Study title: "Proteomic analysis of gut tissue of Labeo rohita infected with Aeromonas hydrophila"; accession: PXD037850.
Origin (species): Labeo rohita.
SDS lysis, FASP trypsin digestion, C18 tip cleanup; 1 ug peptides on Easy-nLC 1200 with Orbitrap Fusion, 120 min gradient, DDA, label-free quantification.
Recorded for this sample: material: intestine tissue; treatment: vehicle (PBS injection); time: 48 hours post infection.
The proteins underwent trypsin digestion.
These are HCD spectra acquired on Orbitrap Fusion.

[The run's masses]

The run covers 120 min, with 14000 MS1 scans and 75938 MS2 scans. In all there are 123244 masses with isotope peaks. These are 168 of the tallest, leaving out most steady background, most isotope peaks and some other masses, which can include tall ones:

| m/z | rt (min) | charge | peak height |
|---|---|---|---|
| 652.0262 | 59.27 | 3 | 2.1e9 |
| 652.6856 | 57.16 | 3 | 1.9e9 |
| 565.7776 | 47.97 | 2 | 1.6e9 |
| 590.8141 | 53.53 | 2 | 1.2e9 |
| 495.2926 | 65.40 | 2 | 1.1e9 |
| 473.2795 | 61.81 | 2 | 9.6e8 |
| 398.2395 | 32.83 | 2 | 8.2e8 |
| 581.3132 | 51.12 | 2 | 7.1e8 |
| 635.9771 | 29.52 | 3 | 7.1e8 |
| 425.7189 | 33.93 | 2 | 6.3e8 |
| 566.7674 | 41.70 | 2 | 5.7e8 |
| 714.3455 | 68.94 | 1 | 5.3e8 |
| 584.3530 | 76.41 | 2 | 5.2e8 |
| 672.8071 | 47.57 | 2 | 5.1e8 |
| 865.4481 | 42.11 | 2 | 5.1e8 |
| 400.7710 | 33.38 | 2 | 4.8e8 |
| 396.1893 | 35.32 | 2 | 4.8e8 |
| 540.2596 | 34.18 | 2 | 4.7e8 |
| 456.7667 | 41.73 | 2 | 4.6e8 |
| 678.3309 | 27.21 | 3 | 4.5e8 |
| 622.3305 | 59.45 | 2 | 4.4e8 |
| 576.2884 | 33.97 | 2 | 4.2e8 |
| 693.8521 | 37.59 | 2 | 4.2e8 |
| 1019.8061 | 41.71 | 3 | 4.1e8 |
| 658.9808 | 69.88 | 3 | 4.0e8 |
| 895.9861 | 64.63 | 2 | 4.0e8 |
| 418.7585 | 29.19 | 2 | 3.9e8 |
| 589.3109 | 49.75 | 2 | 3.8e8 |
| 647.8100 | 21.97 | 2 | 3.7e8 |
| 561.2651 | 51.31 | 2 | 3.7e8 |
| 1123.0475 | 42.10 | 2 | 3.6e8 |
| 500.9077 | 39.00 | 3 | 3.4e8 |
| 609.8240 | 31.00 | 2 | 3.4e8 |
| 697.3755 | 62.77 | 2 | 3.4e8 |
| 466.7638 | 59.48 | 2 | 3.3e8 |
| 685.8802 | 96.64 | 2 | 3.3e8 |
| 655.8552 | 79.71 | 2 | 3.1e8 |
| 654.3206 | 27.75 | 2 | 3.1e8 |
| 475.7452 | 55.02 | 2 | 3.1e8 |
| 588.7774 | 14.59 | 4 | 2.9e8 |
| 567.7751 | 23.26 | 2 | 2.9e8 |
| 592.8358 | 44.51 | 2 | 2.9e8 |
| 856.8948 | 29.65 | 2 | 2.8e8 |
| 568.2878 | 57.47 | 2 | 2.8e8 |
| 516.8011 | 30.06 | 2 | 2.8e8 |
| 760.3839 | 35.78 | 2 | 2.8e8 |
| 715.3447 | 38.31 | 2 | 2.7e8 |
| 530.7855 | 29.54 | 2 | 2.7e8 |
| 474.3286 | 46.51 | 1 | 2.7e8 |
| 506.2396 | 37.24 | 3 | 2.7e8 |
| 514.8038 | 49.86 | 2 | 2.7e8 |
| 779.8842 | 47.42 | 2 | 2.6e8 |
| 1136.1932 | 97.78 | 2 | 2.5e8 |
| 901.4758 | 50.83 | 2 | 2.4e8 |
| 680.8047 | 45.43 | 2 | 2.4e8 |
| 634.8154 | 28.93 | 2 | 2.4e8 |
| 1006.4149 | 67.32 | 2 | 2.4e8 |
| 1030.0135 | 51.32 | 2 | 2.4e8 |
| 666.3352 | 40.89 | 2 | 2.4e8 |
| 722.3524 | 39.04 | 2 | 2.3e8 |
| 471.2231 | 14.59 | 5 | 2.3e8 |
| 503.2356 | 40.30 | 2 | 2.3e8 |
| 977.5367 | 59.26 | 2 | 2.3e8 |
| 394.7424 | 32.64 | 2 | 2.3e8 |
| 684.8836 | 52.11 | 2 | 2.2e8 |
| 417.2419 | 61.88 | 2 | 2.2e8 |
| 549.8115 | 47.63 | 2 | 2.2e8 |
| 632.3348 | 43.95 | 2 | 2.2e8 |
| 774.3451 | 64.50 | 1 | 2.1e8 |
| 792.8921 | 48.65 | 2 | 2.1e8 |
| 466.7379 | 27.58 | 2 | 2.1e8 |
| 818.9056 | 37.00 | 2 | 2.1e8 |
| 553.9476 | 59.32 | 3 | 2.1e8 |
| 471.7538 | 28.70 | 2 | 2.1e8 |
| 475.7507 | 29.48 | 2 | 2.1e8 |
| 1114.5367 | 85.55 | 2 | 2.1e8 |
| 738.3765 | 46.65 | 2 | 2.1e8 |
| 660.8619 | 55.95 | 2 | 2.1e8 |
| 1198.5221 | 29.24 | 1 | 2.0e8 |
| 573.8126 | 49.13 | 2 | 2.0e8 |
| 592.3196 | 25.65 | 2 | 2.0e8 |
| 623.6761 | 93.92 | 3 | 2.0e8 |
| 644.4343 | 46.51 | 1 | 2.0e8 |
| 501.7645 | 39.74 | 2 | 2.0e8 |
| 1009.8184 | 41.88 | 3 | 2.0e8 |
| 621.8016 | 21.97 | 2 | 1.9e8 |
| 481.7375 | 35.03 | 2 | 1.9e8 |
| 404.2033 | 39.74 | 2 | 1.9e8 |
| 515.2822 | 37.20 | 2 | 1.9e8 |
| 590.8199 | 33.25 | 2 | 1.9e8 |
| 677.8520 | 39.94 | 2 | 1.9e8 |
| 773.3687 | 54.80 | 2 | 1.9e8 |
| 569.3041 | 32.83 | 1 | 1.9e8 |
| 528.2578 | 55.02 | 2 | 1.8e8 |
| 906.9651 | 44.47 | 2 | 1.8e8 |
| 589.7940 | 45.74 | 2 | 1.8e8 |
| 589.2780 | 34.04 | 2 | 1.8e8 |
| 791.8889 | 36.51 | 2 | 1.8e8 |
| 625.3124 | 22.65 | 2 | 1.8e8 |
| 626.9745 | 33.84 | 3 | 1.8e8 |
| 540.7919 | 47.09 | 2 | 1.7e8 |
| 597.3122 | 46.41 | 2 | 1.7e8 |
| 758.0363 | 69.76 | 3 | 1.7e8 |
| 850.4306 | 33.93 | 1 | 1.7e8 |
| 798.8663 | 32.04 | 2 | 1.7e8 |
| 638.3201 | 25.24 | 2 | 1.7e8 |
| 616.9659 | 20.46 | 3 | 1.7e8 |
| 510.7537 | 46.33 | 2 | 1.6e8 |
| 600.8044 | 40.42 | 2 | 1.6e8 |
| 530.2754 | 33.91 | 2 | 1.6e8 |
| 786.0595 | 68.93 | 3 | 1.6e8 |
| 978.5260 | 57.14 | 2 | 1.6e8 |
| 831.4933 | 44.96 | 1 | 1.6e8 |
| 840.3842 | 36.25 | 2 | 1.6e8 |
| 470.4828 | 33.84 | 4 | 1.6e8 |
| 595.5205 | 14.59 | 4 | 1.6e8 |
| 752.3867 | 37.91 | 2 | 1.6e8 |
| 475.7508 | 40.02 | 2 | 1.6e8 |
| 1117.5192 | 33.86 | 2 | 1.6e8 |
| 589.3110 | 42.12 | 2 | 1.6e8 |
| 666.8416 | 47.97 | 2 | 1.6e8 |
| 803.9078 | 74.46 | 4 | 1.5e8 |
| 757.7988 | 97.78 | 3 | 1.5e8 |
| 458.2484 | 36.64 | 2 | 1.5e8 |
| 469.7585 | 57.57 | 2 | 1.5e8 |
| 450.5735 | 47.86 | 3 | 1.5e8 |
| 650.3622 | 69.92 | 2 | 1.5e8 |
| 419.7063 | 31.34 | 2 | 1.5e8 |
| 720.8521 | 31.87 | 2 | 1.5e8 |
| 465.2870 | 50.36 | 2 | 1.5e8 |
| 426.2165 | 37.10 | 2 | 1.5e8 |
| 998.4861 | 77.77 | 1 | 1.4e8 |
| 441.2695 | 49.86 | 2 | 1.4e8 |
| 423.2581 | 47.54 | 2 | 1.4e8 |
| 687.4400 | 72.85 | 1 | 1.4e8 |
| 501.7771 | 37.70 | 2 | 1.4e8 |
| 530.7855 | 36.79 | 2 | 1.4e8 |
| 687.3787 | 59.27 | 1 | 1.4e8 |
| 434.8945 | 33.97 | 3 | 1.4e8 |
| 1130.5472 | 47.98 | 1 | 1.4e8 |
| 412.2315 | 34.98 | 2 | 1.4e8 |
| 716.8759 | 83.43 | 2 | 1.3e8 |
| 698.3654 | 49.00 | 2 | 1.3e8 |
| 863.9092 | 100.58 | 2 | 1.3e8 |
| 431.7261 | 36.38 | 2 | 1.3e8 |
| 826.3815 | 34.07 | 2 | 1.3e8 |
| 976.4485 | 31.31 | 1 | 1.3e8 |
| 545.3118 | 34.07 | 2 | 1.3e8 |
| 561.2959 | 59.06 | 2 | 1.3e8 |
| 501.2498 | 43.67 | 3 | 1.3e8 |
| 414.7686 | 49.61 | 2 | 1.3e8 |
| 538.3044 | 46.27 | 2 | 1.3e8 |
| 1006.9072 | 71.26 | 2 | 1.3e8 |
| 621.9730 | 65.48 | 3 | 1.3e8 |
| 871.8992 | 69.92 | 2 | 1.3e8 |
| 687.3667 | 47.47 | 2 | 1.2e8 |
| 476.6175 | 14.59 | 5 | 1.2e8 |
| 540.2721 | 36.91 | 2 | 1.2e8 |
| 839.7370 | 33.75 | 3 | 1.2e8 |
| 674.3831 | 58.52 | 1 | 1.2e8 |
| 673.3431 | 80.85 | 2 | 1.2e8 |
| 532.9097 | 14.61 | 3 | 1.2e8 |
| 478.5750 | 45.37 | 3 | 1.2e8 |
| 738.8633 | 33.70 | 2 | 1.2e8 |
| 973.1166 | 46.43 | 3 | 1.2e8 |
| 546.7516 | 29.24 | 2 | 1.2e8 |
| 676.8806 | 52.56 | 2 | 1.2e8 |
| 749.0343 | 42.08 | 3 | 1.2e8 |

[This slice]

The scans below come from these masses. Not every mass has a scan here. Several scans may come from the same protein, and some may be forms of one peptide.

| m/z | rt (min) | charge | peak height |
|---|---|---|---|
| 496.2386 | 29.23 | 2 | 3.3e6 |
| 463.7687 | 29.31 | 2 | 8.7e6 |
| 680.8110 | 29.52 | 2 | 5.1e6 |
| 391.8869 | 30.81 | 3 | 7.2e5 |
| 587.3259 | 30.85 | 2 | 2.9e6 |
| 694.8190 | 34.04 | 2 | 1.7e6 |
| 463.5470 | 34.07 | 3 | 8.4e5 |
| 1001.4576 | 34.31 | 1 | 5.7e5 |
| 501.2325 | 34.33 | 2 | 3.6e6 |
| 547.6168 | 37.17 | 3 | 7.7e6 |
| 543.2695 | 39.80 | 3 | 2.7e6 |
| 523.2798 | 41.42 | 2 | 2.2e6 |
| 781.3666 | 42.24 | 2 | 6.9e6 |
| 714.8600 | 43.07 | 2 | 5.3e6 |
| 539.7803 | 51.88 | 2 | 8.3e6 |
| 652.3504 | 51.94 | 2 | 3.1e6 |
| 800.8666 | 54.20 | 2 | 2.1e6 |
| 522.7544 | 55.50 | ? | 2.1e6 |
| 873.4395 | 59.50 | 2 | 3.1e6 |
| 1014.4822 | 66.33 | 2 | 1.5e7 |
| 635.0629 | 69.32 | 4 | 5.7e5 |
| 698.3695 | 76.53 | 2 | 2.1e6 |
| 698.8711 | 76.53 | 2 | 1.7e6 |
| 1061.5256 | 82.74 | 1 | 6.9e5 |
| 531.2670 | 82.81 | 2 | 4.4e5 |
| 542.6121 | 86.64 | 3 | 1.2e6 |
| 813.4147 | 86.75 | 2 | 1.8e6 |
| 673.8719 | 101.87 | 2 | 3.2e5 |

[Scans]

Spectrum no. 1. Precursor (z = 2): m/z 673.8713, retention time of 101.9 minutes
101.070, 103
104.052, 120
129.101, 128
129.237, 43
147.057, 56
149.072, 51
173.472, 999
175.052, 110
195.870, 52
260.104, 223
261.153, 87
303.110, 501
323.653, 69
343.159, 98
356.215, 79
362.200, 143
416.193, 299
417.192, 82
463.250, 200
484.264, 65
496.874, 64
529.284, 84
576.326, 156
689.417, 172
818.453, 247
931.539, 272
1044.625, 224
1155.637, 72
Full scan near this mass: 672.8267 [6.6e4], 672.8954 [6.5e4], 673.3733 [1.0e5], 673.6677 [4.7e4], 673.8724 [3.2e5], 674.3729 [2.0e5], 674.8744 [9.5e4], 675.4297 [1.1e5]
Hits:
  (carb)-MQLLEIITTNK - 90%
Labelled peaks: imm Q 101.070, imm M 104.052, y1-H2O 129.101, a1 147.057, b1 175.052, y2 261.153, b2 303.110, internal LLE 356.215, y3 362.200, b3 416.193, y4 463.250, b4 529.284, y5 576.326, y6 689.417, y7 818.453, y8 931.539, y9 1044.625, y10-NH3 1155.637

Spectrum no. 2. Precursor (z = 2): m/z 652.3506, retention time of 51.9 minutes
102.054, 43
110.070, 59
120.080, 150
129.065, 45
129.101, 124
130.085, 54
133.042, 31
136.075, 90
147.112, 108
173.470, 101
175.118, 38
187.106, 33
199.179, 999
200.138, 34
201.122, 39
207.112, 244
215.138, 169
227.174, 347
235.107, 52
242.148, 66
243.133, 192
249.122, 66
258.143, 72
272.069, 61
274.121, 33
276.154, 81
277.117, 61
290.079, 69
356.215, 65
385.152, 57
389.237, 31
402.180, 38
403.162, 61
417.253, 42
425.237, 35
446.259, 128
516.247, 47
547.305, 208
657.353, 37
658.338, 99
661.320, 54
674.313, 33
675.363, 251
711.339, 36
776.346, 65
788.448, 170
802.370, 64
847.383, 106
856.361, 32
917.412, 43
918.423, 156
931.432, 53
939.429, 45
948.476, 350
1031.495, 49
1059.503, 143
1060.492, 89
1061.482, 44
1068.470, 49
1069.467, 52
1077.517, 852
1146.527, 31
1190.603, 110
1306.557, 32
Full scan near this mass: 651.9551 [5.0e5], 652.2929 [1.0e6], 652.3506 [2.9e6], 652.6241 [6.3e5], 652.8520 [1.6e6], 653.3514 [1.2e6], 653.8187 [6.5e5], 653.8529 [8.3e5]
Hits:
  IIEC(cam)IQTGIEK - 99%
Labelled peaks: imm E 102.054, y1-H2O 129.101, y1-NH3 130.085, imm C(cam) 133.042, y1 147.112, a2 199.179, b2 227.174, internal IQ 242.148, y2-H2O 258.143, internal EC(cam)-H2O 272.069, internal C(cam)I 274.121, y2 276.154, internal EC(cam) 290.079, b3 356.215, internal IEC(cam)-H2O 385.152, y3 389.237, internal C(cam)IQ 402.180, internal IEC(cam) 403.162, y4 446.259, b4 516.247, y5 547.305, y6-H2O 657.353, y6-NH3 658.338, y6 675.363, y7 788.448, y8 948.476, y9-H2O 1059.503, y9-NH3 1060.492, y9 1077.517, y10 1190.603
Probable second peptide in the scan: IEFEEC(cam)DIAADEDNRK, charge 3, m/z 651.96; its peaks: b2 243.133, y3 417.253, y5 661.320, y6 776.346, y7 847.383, y8 918.423, y10 1146.527, y11 1306.557

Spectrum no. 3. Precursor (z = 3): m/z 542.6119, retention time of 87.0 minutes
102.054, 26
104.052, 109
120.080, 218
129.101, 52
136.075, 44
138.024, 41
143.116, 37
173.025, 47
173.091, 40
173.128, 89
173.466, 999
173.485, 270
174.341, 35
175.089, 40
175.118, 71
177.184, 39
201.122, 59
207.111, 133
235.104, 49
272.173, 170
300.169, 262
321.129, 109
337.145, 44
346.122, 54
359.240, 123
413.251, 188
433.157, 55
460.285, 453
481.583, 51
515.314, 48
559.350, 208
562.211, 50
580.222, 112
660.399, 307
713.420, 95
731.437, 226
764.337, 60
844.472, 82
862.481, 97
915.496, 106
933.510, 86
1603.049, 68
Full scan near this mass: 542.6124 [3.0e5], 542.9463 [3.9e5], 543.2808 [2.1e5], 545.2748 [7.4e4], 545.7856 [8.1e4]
Hits:
  FSSEEIAMATVTALR - 99%
Labelled peaks: imm E 102.054, imm M 104.052, imm F 120.080, internal AT 173.091, internal TV-CO 173.128, y1 175.118, internal TV 201.122, a2 207.111, b2 235.104, internal SEE 346.122, y3 359.240, internal SSEE 433.157, y4 460.285, y5 559.350, b5-H2O 562.211, b5 580.222, y6 660.399, y7-H2O 713.420, y7 731.437, b7 764.337, y8-H2O 844.472, y8 862.481, y9-H2O 915.496, y9 933.510

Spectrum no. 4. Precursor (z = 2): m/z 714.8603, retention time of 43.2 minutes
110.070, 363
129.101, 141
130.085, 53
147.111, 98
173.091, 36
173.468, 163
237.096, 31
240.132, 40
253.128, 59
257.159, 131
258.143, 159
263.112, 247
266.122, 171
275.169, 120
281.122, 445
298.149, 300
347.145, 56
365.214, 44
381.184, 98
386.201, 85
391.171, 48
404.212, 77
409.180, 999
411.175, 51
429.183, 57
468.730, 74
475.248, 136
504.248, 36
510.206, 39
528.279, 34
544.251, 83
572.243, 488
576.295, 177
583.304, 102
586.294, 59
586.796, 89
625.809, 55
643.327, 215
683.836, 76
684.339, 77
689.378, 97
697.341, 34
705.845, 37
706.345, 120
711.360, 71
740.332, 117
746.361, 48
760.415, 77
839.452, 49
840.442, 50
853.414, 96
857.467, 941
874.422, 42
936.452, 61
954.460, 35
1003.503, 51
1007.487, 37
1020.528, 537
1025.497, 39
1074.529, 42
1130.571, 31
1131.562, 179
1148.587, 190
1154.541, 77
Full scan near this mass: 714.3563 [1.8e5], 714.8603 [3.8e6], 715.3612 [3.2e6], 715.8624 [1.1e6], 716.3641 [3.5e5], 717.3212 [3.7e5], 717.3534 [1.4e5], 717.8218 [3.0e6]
Hits:
  (ac)-THQYPALTAEQK - 99%
Labelled peaks: imm H 110.070, y1-H2O 129.101, y1-NH3 130.085, y1 147.111, internal TA 173.091, a2 253.128, y2-H2O 257.159, y2-NH3 258.143, b2-H2O 263.112, internal HQ 266.122, y2 275.169, b2 281.122, a3 381.184, y3-H2O 386.201, b3-H2O 391.171, y3 404.212, b3 409.180, internal HQY 429.183, b8-H2O²⁺ 468.730, y4 475.248, b9-H2O²⁺ 504.248, a4 544.251, b4 572.243, y5 576.295, internal PALTAE 583.304, y11²⁺ 643.327, y6 689.378, precursor-H2O²⁺ 705.845, precursor-NH3²⁺ 706.345, b6 740.332, y7 760.415, y8-H2O 839.452, y8-NH3 840.442, b7 853.414, y8 857.467, b8-H2O 936.452, b8 954.460, y9-NH3 1003.503, b9-H2O 1007.487, y9 1020.528, b9 1025.497, y10-H2O 1130.571, y10-NH3 1131.562, y10 1148.587, b10 1154.541

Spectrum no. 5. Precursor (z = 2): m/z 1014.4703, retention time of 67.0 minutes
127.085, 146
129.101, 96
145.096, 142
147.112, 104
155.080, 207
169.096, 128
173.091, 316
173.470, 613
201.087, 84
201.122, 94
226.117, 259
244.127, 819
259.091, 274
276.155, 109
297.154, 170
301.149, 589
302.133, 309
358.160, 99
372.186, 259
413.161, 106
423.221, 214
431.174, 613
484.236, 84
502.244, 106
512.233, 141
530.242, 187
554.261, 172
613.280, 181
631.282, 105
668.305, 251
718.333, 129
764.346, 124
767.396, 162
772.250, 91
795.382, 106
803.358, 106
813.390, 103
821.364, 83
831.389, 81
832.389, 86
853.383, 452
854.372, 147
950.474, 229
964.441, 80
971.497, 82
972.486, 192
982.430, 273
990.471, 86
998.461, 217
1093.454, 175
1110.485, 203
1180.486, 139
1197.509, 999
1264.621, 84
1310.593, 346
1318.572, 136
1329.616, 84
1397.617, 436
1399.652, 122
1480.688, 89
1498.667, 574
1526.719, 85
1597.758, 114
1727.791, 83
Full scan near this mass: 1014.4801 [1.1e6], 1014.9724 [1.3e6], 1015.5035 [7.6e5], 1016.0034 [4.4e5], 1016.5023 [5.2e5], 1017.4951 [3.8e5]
Hits:
  TAEEVTSLSQEGQNMFEK - 99%
Labelled peaks: y1-H2O 129.101, a2 145.096, y1 147.112, b2-H2O 155.080, b2 173.091, internal AE 201.087, internal VT 201.122, internal EE 259.091, y2 276.155, b3 302.133, internal EEV 358.160, b4-H2O 413.161, y3 423.221, b4 431.174, a5 502.244, b5-H2O 512.233, b5 530.242, y4 554.261, b6-H2O 613.280, b6 631.282, y5 668.305, b7 718.333, b8-H2O 813.390, b8 831.389, b8 M+1 832.389, y7 853.383, y8 982.430, y9-NH3 1093.454, y9 1110.485, y10-NH3 1180.486, y10 1197.509, y11 1310.593, y12 1397.617, y13-H2O 1480.688, y13 1498.667, y14 1597.758

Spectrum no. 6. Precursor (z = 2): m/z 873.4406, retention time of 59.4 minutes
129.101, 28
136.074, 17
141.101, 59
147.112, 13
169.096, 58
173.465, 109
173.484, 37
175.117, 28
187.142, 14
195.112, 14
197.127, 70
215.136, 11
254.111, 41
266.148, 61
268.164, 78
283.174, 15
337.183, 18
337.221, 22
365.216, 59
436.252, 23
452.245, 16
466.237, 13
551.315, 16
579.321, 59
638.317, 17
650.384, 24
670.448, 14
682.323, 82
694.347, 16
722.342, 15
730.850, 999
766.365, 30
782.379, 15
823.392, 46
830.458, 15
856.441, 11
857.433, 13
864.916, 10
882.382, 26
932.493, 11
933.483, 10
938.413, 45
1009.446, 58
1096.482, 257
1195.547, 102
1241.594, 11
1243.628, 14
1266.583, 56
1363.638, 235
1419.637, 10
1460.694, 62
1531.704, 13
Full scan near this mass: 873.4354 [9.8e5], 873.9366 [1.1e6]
Hits:
  LTAPPAVSADEDIQYR - 99%
Labelled peaks: imm Y 136.074, internal AP-CO 141.101, internal AP 169.096, y1 175.117, a2 187.142, internal PP 195.112, b2-H2O 197.127, b2 215.136, internal APP 266.148, b3-H2O 268.164, internal APPA 337.183, b4-H2O 365.216, internal PPAVS 452.245, y3 466.237, b6 551.315, y4 579.321, b7 650.384, y12²⁺ 682.323, y5 694.347, y13-NH3²⁺ 722.342, y13²⁺ 730.850, y14²⁺ 766.365, y6 823.392, precursor-NH3²⁺ 864.916, y7 938.413, y8 1009.446, y9 1096.482, y10 1195.547, y11 1266.583, y12 1363.638, y13 1460.694

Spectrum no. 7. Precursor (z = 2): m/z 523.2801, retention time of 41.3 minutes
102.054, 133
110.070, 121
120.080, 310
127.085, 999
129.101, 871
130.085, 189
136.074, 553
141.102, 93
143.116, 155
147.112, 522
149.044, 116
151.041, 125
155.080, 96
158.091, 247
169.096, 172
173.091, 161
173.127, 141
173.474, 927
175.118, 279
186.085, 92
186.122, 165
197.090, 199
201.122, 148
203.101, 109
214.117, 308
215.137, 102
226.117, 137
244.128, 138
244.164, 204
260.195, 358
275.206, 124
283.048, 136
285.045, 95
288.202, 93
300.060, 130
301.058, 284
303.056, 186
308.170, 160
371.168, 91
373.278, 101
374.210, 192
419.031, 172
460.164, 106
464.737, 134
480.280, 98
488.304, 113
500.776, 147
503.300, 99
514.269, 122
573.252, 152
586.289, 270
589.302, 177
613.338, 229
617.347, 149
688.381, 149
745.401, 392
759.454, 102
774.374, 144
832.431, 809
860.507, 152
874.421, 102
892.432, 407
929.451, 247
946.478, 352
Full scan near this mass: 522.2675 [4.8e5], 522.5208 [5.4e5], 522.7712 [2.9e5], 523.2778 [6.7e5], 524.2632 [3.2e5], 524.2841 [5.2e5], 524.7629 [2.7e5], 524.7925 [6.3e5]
Hits:
  VNSGAEDILK - 99%
Labelled peaks: imm E 102.054, y1-H2O 129.101, y1-NH3 130.085, y1 147.112, a2 186.122, b2-NH3 197.090, b2 214.117, y2 260.195, y3 373.278, y9-H2O²⁺ 464.737, y4 488.304, precursor-H2O²⁺ 514.269, y5 617.347, y6 688.381, y7 745.401, y8 832.431, y9-NH3 929.451, y9 946.478

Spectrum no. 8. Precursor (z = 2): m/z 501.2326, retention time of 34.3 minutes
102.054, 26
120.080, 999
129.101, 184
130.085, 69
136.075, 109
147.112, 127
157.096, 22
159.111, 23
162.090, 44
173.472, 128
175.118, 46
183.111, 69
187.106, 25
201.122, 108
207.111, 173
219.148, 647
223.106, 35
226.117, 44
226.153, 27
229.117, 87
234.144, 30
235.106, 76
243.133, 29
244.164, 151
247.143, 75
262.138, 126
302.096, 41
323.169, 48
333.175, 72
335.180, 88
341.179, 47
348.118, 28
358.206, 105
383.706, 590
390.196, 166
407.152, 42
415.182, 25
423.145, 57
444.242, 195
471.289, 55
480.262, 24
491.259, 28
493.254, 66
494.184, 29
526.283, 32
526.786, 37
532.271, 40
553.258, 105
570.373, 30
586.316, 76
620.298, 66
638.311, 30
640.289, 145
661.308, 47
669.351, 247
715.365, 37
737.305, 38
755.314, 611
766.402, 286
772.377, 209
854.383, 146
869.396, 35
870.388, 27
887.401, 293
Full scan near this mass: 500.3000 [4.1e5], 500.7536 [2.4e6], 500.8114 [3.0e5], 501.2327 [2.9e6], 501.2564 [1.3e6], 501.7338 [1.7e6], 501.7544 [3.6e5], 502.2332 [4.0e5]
Hits:
  FVDSYGADK - 99%
Labelled peaks: imm F 120.080, y1-H2O 129.101, y1-NH3 130.085, imm Y 136.075, y1 147.112, a2 219.148, b2 247.143, y2 262.138, y3 333.175, y4 390.196, internal YGAD 407.152, internal DSYG 423.145, y5 553.258, y6 640.289, y7-H2O 737.305, y7 755.314, y8 854.383

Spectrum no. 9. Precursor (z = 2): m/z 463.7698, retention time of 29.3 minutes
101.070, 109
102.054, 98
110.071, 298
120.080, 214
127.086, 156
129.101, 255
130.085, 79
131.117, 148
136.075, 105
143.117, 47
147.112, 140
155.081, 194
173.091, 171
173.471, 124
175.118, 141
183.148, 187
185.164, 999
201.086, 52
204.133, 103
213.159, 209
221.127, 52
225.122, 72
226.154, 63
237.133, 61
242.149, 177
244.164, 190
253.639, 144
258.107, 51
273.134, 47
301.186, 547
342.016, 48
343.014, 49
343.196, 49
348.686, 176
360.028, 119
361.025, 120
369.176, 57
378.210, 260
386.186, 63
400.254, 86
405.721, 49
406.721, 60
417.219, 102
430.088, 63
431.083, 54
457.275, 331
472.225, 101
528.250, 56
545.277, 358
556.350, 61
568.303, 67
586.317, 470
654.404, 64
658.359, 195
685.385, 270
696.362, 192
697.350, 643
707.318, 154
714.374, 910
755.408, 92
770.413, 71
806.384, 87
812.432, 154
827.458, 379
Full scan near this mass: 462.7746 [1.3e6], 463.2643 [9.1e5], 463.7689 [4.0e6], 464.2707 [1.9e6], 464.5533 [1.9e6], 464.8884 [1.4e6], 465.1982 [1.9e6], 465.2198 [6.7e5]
Hits:
  VLQEGVGPK - 99%
Labelled peaks: imm Q 101.070, imm E 102.054, internal GP-CO 127.086, y1-H2O 129.101, y1-NH3 130.085, y1 147.112, internal GP 155.081, a2 185.164, b2 213.159, y2-H2O 226.154, internal LQ 242.149, y2 244.164, internal QE 258.107, y3 301.186, y7-H2O²⁺ 348.686, y4 400.254, y8-NH3²⁺ 405.721, y5 457.275, y6-H2O 568.303, y6 586.317, y7-H2O 696.362, y7-NH3 697.350, y7 714.374, y8 827.458

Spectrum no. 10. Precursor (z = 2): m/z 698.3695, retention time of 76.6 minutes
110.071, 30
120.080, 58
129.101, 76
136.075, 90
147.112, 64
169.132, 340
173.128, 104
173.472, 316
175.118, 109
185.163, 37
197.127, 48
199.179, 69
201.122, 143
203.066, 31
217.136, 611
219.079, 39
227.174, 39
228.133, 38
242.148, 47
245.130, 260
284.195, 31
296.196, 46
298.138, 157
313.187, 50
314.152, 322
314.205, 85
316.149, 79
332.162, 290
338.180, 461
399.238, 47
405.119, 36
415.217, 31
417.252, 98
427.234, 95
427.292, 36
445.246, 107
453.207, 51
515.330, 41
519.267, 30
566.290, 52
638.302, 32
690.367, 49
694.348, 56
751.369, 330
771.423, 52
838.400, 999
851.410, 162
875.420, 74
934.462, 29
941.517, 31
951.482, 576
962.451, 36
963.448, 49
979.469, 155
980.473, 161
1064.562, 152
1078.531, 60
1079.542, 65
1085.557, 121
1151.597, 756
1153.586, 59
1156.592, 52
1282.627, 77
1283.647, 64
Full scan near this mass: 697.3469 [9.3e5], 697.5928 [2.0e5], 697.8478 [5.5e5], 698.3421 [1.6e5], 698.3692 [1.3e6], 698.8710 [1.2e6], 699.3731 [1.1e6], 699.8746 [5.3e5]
Hits:
  IMSLLSGQLDYR - 99%
Labelled peaks: imm Y 136.075, internal SL-CO 173.128, y1 175.118, internal LL-CO 199.179, internal SL 201.122, a2 217.136, internal MS 219.079, internal LL 227.174, internal QL 242.148, b2 245.130, internal SLL-H2O 296.196, b3-H2O 314.152, internal SLL 314.205, b3 332.162, y2 338.180, a4 417.252, b4-H2O 427.234, b4 445.246, y3 453.207, y4 566.290, y5 694.348, y6 751.369, y7 838.400, y8-NH3 934.462, y8 951.482, y9 1064.562, y10 1151.597, y11 1282.627
Probable second peptide in the scan: DSIVQGFQWGTR, charge 2, m/z 697.35; its peaks: b2 203.066, b3 316.149, b4 415.217, y4 519.267, y7 851.410, b8 875.420, y8 979.469, y9 1078.531

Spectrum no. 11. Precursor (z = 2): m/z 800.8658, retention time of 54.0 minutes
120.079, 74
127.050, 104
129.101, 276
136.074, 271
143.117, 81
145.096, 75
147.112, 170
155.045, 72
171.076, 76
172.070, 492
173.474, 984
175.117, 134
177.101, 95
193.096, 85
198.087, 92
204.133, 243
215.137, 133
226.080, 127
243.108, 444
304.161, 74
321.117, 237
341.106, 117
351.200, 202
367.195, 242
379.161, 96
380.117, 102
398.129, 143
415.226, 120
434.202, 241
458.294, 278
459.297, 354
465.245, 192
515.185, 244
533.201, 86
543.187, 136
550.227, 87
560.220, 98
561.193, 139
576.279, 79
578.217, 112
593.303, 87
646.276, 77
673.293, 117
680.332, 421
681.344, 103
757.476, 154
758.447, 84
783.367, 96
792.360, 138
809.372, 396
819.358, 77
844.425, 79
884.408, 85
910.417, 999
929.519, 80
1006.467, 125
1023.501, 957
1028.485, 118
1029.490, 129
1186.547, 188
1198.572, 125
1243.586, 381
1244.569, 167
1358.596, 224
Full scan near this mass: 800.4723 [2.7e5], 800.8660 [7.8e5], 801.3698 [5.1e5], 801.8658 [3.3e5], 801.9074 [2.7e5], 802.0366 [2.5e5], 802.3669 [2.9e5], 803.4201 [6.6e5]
Hits:
  GNADGYLTESQNFGK - 99%
Labelled peaks: imm F 120.079, y1-H2O 129.101, imm Y 136.074, y1 147.112, b2-NH3 155.045, b2 172.070, y2 204.133, internal LT 215.137, b3-NH3 226.080, b3 243.108, b4-NH3 341.106, y3 351.200, b5-NH3 398.129, y4 465.245, b6-NH3 561.193, y5-NH3 576.279, b6 578.217, y5 593.303, b7-H2O 673.293, y6 680.332, y7 809.372, y8 910.417, y9-NH3 1006.467, y9 1023.501, y11 1243.586

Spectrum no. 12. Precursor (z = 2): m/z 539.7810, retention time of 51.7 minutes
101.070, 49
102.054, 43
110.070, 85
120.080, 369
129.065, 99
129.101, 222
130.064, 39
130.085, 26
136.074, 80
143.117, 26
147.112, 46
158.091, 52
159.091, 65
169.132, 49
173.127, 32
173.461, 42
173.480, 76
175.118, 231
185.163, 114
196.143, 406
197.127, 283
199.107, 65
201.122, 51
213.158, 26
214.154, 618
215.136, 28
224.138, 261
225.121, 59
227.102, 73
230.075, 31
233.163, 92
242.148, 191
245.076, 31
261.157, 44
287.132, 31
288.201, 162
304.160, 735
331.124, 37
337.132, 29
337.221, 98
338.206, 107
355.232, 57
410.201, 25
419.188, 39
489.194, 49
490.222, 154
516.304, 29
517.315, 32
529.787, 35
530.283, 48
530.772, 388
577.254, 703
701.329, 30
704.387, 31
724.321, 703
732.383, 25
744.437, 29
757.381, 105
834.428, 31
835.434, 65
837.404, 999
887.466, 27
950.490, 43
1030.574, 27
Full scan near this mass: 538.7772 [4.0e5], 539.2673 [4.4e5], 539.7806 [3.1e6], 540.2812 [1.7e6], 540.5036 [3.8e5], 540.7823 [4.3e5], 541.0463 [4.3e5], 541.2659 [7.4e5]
Hits:
  QILFSADER - 99%
Labelled peaks: a1 101.070, imm E 102.054, imm F 120.080, y1-NH3 158.091, y1 175.118, a2 214.154, b2-H2O 224.138, b2-NH3 225.121, internal LF-CO 233.163, b2 242.148, internal DE 245.076, internal LF 261.157, y2-NH3 287.132, y2 304.160, b3-H2O 337.221, b3-NH3 338.206, b3 355.232, y7-H2O²⁺ 410.201, y3 419.188, y4 490.222, precursor-H2O²⁺ 530.772, y5 577.254, y6 724.321, b7-H2O 757.381, y7 837.404, y8 950.490

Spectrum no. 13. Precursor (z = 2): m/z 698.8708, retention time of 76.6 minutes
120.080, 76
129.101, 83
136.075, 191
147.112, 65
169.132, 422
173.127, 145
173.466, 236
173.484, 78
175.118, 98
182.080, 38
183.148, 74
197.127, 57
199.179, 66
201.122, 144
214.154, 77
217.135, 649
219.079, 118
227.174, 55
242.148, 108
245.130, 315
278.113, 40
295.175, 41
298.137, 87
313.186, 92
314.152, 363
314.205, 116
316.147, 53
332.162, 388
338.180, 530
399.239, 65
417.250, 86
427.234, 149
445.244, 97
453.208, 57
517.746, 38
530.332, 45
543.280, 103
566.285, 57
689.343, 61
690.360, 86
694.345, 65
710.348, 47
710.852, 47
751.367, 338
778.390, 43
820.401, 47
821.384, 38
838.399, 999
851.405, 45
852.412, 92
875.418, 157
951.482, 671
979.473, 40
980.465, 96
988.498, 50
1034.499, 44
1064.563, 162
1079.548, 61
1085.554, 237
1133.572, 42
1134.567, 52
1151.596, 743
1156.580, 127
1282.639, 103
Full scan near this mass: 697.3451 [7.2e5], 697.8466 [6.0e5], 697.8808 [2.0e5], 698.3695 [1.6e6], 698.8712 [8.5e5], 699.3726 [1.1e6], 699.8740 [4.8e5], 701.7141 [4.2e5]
Hits:
  IMSLLSGQLDYR as its M+1 isotope - 99%
Labelled peaks: imm Y 136.075, internal SL-CO 173.127, y1 175.118, internal LL-CO 199.179, internal SL 201.122, internal QL-CO 214.154, a2 217.135, internal MS 219.079, internal LL 227.174, internal QL 242.148, b2 245.130, b3-H2O 314.152, internal SLL 314.205, b3 332.162, y2 338.180, a4 417.250, b4-H2O 427.234, b4 445.244, y3 453.208, y4 566.285, y5 694.345, y6 751.367, y7 838.399, y8 951.482, y9 1064.563, y10-NH3 1134.567, y10 1151.596, y11 1282.639

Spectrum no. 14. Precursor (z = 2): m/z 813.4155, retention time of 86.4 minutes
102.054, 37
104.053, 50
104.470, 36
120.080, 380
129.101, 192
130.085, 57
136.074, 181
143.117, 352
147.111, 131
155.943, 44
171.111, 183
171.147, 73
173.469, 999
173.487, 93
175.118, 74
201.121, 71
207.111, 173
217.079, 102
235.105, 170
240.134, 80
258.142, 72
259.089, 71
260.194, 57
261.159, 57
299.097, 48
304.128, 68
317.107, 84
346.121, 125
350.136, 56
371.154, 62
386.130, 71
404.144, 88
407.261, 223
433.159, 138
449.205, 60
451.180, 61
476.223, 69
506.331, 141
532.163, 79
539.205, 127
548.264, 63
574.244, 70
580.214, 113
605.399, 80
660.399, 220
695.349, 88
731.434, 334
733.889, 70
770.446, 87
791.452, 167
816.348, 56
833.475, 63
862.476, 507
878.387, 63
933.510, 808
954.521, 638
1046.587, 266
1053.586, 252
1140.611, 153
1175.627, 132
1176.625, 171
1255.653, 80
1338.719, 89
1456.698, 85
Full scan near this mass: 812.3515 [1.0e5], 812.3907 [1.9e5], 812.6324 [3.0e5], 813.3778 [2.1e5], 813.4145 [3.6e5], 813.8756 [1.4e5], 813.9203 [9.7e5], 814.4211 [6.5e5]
Same neutral mass as scan 3, in a different charge state. The peaks in common include that scan's b2, b5, y1, y6, y7, y8 and y9.
Hits:
  FSSEEIAMATVTALR - 99%
Labelled peaks: imm E 102.054, imm M 104.053, imm F 120.080, y1 175.118, a2 207.111, b2 235.105, b3-H2O 304.128, internal SEE 346.121, b4 451.180, b5 580.214, y6 660.399, y7 731.434, y8 862.476, y9 933.510, y10 1046.587, y11 1175.627, y11 M+1 1176.625
Probable second peptide in the scan: GLSDNSVYADVVFLK, charge 2, m/z 813.92; its peaks: y1 147.111, b2 171.111, b3 258.142, y2 260.194, y3 407.261, y4 506.331, b6 574.244, y5 605.399, y8 954.521, y9 1053.586

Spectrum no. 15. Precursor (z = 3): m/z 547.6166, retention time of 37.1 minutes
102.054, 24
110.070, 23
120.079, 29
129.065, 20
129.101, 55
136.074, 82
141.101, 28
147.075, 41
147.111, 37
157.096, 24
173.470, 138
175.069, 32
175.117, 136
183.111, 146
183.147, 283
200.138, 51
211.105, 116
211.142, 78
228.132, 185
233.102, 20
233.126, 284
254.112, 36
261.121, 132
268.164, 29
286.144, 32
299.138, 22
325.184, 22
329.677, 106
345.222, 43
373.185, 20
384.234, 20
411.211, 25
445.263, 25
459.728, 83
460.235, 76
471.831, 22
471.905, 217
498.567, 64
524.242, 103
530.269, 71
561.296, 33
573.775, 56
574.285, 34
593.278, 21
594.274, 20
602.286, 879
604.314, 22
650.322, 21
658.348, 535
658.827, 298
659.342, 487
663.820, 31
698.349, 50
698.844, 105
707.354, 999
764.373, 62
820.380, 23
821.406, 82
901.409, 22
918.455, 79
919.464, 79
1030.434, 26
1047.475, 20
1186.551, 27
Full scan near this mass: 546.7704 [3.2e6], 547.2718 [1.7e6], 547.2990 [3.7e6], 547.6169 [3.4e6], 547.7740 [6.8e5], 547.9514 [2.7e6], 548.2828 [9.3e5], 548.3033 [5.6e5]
Hits:
  LNPIGVENTEENRR - 99%
Labelled peaks: imm E 102.054, internal GV-CO 129.101, internal GV 157.096, y1 175.117, internal PI-CO 183.147, a2 200.138, b2-NH3 211.105, internal PI 211.142, b2 228.132, internal PIG 268.164, b3 325.184, y3 445.263, y12³⁺ 471.905, y8²⁺ 524.242, y9²⁺ 573.775, y10-H2O²⁺ 593.278, y10²⁺ 602.286, y11²⁺ 658.827, y12-H2O²⁺ 698.349, y12-NH3²⁺ 698.844, y12²⁺ 707.354, y13²⁺ 764.373, y7-NH3 901.409, y8 1047.475

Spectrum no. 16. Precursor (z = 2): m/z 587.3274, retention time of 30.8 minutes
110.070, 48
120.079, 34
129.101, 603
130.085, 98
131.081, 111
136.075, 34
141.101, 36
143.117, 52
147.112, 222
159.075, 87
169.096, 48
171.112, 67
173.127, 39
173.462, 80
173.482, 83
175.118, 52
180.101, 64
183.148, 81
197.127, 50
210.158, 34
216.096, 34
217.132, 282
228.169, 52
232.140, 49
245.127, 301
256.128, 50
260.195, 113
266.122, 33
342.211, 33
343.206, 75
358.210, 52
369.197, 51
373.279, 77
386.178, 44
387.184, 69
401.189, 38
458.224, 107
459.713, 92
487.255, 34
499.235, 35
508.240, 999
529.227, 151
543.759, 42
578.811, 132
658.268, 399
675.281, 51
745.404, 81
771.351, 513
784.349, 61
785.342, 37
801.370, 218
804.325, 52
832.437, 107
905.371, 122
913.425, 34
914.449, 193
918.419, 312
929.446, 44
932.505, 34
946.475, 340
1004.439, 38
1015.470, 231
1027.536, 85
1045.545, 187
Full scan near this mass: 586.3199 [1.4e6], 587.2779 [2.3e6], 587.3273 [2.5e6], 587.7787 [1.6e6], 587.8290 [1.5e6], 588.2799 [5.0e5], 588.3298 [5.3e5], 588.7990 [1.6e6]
Relative to scan 7, the neutral mass is about 128.09 Da heavier. The peaks in common include scan 7's y1, y2, y3, y7, y8 and y9. Moved by the same mass: scan 7's b2 to 342.211 (b3 here).
Hits:
  KVNSGAEDILK - 99%
Labelled peaks: y1-H2O 129.101, y1-NH3 130.085, y1 147.112, b2-H2O 210.158, internal SGA 216.096, b2 228.169, y2 260.195, b3 342.211, y3 373.279, b8²⁺ 401.189, precursor-NH3²⁺ 578.811, y7 745.404, b8-NH3 784.349, b8 801.370, y8 832.437, b9 914.449, y9-NH3 929.446, y9 946.475, b10 1027.536, y10 1045.545
Probable second peptide in the scan: SAPFIEC(cam)HGR, charge 2, m/z 587.28; its peaks: b2 159.075, y1 175.118, y2 232.140, b3 256.128, y3 369.197, y4 529.227, y5 658.268, y6 771.351, y7 918.419, y8 1015.470

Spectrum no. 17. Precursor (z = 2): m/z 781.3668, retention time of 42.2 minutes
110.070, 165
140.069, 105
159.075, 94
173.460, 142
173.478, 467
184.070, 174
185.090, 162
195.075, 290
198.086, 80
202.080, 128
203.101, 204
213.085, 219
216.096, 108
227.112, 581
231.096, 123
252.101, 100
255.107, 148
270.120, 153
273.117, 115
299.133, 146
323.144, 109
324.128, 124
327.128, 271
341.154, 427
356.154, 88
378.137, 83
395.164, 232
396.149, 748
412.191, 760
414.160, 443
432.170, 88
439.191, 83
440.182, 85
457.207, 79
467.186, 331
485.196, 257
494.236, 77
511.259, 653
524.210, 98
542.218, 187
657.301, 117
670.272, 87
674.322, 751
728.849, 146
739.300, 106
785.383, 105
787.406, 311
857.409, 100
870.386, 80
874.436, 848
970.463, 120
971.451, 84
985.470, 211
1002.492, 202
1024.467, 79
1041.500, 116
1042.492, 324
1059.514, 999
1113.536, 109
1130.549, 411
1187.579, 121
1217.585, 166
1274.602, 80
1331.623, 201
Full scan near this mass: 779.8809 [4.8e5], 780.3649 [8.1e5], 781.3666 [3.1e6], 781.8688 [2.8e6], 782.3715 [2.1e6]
Hits:
  ETGGSAGQSLYVANHA - 99%
Labelled peaks: imm H 110.070, internal TG 159.075, internal GGS-H2O 184.070, internal QS-H2O 198.086, internal GGS 202.080, a2 203.101, b2-H2O 213.085, internal QS 216.096, y2 227.112, b2 231.096, internal GQS-H2O 255.107, internal GQS 273.117, y3-H2O 323.144, y3-NH3 324.128, b4-H2O 327.128, y3 341.154, y4-NH3 395.164, y4 412.191, b5-H2O 414.160, b5 432.170, b6-H2O 485.196, y5-NH3 494.236, y5 511.259, b7-H2O 542.218, b8-H2O 670.272, y6 674.322, y7 787.406, y8-NH3 857.409, b10-H2O 870.386, y8 874.436, y9-NH3 985.470, y9 1002.492, y10-H2O 1041.500, y10-NH3 1042.492, y10 1059.514, y11 1130.549, y12 1217.585, y13 1274.602, y14 1331.623

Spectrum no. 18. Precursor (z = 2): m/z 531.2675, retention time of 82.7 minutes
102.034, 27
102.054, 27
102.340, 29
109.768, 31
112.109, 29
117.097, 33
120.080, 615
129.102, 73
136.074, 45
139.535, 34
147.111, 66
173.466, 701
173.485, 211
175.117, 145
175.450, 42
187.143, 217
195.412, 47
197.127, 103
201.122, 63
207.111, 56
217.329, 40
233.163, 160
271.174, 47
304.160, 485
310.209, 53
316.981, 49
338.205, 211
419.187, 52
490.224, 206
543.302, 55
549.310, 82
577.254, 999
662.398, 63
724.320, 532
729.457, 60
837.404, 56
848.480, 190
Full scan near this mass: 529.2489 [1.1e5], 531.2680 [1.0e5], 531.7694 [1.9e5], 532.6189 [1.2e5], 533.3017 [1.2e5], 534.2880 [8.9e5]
Compared with scan 12, the neutral mass is about 17.03 Da lighter. The peaks in common include scan 12's y1, y2, y3, y4, y5, y6 and y7. Shifted by that mass: that scan's b3 to 338.205.
Hits:
  (pyro)-QILFSADER - 99%
Labelled peaks: imm E 102.054, imm F 120.080, y1 175.117, a2 197.127, b2-H2O 207.111, y2 304.160, a3 310.209, b3 338.205, y3 419.187, y4 490.224, y5 577.254, y6 724.320, y7 837.404

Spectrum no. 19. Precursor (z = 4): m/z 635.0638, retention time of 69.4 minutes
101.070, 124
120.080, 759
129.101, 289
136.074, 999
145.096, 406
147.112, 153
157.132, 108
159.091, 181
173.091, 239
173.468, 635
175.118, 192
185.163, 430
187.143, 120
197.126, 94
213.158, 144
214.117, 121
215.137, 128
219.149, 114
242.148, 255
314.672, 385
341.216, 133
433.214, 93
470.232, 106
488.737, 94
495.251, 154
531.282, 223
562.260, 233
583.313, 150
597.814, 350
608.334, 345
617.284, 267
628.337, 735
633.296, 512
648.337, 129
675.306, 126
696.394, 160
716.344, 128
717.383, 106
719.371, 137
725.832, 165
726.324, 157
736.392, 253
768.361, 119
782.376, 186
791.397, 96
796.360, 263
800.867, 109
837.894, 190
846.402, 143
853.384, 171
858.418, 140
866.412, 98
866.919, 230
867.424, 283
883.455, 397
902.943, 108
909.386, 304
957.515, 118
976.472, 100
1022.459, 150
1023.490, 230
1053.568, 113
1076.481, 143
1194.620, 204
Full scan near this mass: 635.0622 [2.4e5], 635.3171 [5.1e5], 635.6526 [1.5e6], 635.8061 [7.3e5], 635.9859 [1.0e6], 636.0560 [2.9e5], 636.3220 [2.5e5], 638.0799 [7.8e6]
Hits:
  RFEEAYGNQFTPC(cam)QLLLDHAK - 99%
Labelled peaks: imm Q 101.070, imm F 120.080, y1-H2O 129.101, imm Y 136.074, y1 147.112, b3 433.214, y4 470.232, b4 562.260, y5 583.313, y10²⁺ 597.814, b5 633.296, y11²⁺ 648.337, y6 696.394, a6 768.361, b6 796.360, precursor³⁺ 846.402, b7 853.384, y10 1194.620
Probable second peptide in the scan: TADTGKDYGIFQINSFK, charge 3, m/z 635.65; its peaks: b2 173.091, y4 495.251, y5 608.334, y6 736.392, y7 883.455, b9 909.386, y9 1053.568

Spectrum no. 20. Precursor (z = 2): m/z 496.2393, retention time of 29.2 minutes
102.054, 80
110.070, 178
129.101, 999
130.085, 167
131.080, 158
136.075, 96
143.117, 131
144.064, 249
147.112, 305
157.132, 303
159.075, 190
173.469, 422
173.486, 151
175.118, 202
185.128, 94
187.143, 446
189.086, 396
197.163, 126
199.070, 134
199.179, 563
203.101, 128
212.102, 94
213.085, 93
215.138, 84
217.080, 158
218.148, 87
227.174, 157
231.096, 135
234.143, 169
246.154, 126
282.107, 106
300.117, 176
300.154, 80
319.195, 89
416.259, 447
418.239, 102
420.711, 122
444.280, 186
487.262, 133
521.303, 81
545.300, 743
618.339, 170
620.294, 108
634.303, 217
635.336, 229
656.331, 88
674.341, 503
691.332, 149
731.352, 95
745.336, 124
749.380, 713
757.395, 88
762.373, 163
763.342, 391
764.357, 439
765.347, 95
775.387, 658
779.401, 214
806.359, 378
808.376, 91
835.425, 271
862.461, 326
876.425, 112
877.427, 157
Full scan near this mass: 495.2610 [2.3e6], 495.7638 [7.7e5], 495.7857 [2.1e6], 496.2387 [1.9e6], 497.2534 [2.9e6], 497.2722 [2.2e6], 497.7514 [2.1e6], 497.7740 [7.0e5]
Hits:
  DTTEEGLAR - 99%
Labelled peaks: imm E 102.054, y1 175.118, a2 189.086, b2-H2O 199.070, b2 217.080, y2 246.154, b3-H2O 300.117, internal EGL 300.154, y4 416.259, y5 545.300, y6-H2O 656.331, y6 674.341, y7 775.387
Probable second peptide in the scan: LLEGEETAK, charge 2, m/z 495.26; its peaks: y1 147.112, y2 218.148, b2 227.174, y3 319.195, y6 634.303, y7 763.342, y8 876.425

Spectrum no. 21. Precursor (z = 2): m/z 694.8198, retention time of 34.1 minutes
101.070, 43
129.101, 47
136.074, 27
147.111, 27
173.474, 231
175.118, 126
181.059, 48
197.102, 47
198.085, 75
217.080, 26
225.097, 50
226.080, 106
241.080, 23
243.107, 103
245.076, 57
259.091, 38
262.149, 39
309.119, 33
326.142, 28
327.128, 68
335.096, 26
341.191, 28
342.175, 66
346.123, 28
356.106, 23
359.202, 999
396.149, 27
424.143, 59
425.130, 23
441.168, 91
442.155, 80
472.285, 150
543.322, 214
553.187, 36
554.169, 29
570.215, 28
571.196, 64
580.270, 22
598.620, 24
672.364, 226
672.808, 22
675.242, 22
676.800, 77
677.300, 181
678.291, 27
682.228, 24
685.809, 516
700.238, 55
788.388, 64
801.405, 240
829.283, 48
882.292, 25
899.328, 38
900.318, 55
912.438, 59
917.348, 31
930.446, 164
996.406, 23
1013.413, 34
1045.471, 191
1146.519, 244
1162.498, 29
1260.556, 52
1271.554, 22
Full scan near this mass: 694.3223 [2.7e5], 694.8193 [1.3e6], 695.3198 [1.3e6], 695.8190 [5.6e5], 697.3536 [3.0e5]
Hits:
  QNTDEEEAIPSR - 99%
Labelled peaks: a1 101.070, y1 175.118, internal TD 217.080, b2-H2O 225.097, b2-NH3 226.080, internal EE-H2O 241.080, b2 243.107, internal DE 245.076, internal EE 259.091, y2 262.149, b3-H2O 326.142, b3-NH3 327.128, y3-H2O 341.191, y3-NH3 342.175, internal TDE 346.123, y3 359.202, b4-H2O 441.168, b4-NH3 442.155, y4 472.285, y5 543.322, b5-H2O 570.215, b5-NH3 571.196, y6 672.364, precursor-H2O²⁺ 685.809, b6-NH3 700.238, y7 801.405, b7-NH3 829.283, b8-H2O 899.328, b8-NH3 900.318, y8-H2O 912.438, b8 917.348, y8 930.446, y9 1045.471, y10 1146.519, y11 1260.556

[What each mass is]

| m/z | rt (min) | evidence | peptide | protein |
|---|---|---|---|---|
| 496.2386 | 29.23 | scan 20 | DTTEEGLAR | Trifunctional enzyme subunit alpha, mitochondrial (A0A498NKM0) |
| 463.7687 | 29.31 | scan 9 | VLQEGVGPK | Trifunctional enzyme subunit alpha, mitochondrial (A0A498NKM0) |
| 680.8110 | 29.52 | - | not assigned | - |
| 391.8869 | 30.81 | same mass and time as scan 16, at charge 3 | KVNSGAEDILK | Trifunctional enzyme subunit alpha, mitochondrial (A0A498NKM0) |
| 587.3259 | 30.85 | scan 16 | KVNSGAEDILK | Trifunctional enzyme subunit alpha, mitochondrial (A0A498NKM0) |
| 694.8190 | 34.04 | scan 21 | QNTDEEEAIPSR | Tyrosine--tRNA ligase (A0A498N049) |
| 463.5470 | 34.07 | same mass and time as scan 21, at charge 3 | QNTDEEEAIPSR | Tyrosine--tRNA ligase (A0A498N049) |
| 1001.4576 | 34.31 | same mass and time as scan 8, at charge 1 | FVDSYGADK | Trifunctional enzyme subunit alpha, mitochondrial (A0A498NKM0) |
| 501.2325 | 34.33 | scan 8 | FVDSYGADK | Trifunctional enzyme subunit alpha, mitochondrial (A0A498NKM0) |
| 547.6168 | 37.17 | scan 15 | LNPIGVENTEENRR | Fructose-bisphosphate aldolase (A0ABQ8LK61) |
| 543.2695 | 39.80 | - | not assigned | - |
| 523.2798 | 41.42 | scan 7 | VNSGAEDILK | Trifunctional enzyme subunit alpha, mitochondrial (A0A498NKM0) |
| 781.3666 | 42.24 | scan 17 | ETGGSAGQSLYVANHA | Fructose-bisphosphate aldolase (A0ABQ8LK61) |
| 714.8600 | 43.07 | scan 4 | (ac)-THQYPALTAEQK | Fructose-bisphosphate aldolase (A0ABQ8LK61) |
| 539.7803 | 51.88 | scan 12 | QILFSADER | Fructose-bisphosphate aldolase (A0ABQ8LK61) |
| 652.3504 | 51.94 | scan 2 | IIEC(cam)IQTGIEK | Trifunctional enzyme subunit alpha, mitochondrial (A0A498NKM0) |
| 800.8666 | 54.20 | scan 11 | GNADGYLTESQNFGK | Trifunctional enzyme subunit alpha, mitochondrial (A0A498NKM0) |
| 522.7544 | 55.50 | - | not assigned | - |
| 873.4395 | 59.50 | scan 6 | LTAPPAVSADEDIQYR | Trifunctional enzyme subunit alpha, mitochondrial (A0A498NKM0) |
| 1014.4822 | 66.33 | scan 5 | TAEEVTSLSQEGQNMFEK | Trifunctional enzyme subunit alpha, mitochondrial (A0A498NKM0) |
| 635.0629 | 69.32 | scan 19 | RFEEAYGNQFTPC(cam)QLLLDHAK | Trifunctional enzyme subunit alpha, mitochondrial (A0A498NKM0) |
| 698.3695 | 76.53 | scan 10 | IMSLLSGQLDYR | Trifunctional enzyme subunit alpha, mitochondrial (A0A498NKM0) |
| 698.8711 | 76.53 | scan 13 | IMSLLSGQLDYR as its M+1 isotope | Trifunctional enzyme subunit alpha, mitochondrial (A0A498NKM0) |
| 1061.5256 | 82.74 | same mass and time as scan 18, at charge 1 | (pyro)-QILFSADER | Fructose-bisphosphate aldolase (A0ABQ8LK61) |
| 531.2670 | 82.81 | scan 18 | (pyro)-QILFSADER | Fructose-bisphosphate aldolase (A0ABQ8LK61) |
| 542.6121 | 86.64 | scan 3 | FSSEEIAMATVTALR | Fructose-bisphosphate aldolase (A0ABQ8LK61) |
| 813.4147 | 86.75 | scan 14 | FSSEEIAMATVTALR | Fructose-bisphosphate aldolase (A0ABQ8LK61) |
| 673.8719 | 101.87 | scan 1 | (carb)-MQLLEIITTNK | Trifunctional enzyme subunit alpha, mitochondrial (A0A498NKM0) |

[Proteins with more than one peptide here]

- Scans 1, 2, 5, 6, 7, 8, 9, 10, 11, 13, 16, 19 and 20: 12 peptides of Trifunctional enzyme subunit alpha, mitochondrial (ROHU_016345, A0A498NKM0). These scans cover residues 96-113, 274-299, 361-369, 395-406, 476-486, 531-539, 617-627, 631-646, 690-698 and 705-725 of its 733 residues.
- Scans 3, 4, 12, 14, 15, 17 and 18: 5 peptides of Fructose-bisphosphate aldolase (H4Q32_019069, A0ABQ8LK61). These scans cover residues 2-13, 44-57, 61-69, 244-258 and 347-362 of its 363 residues.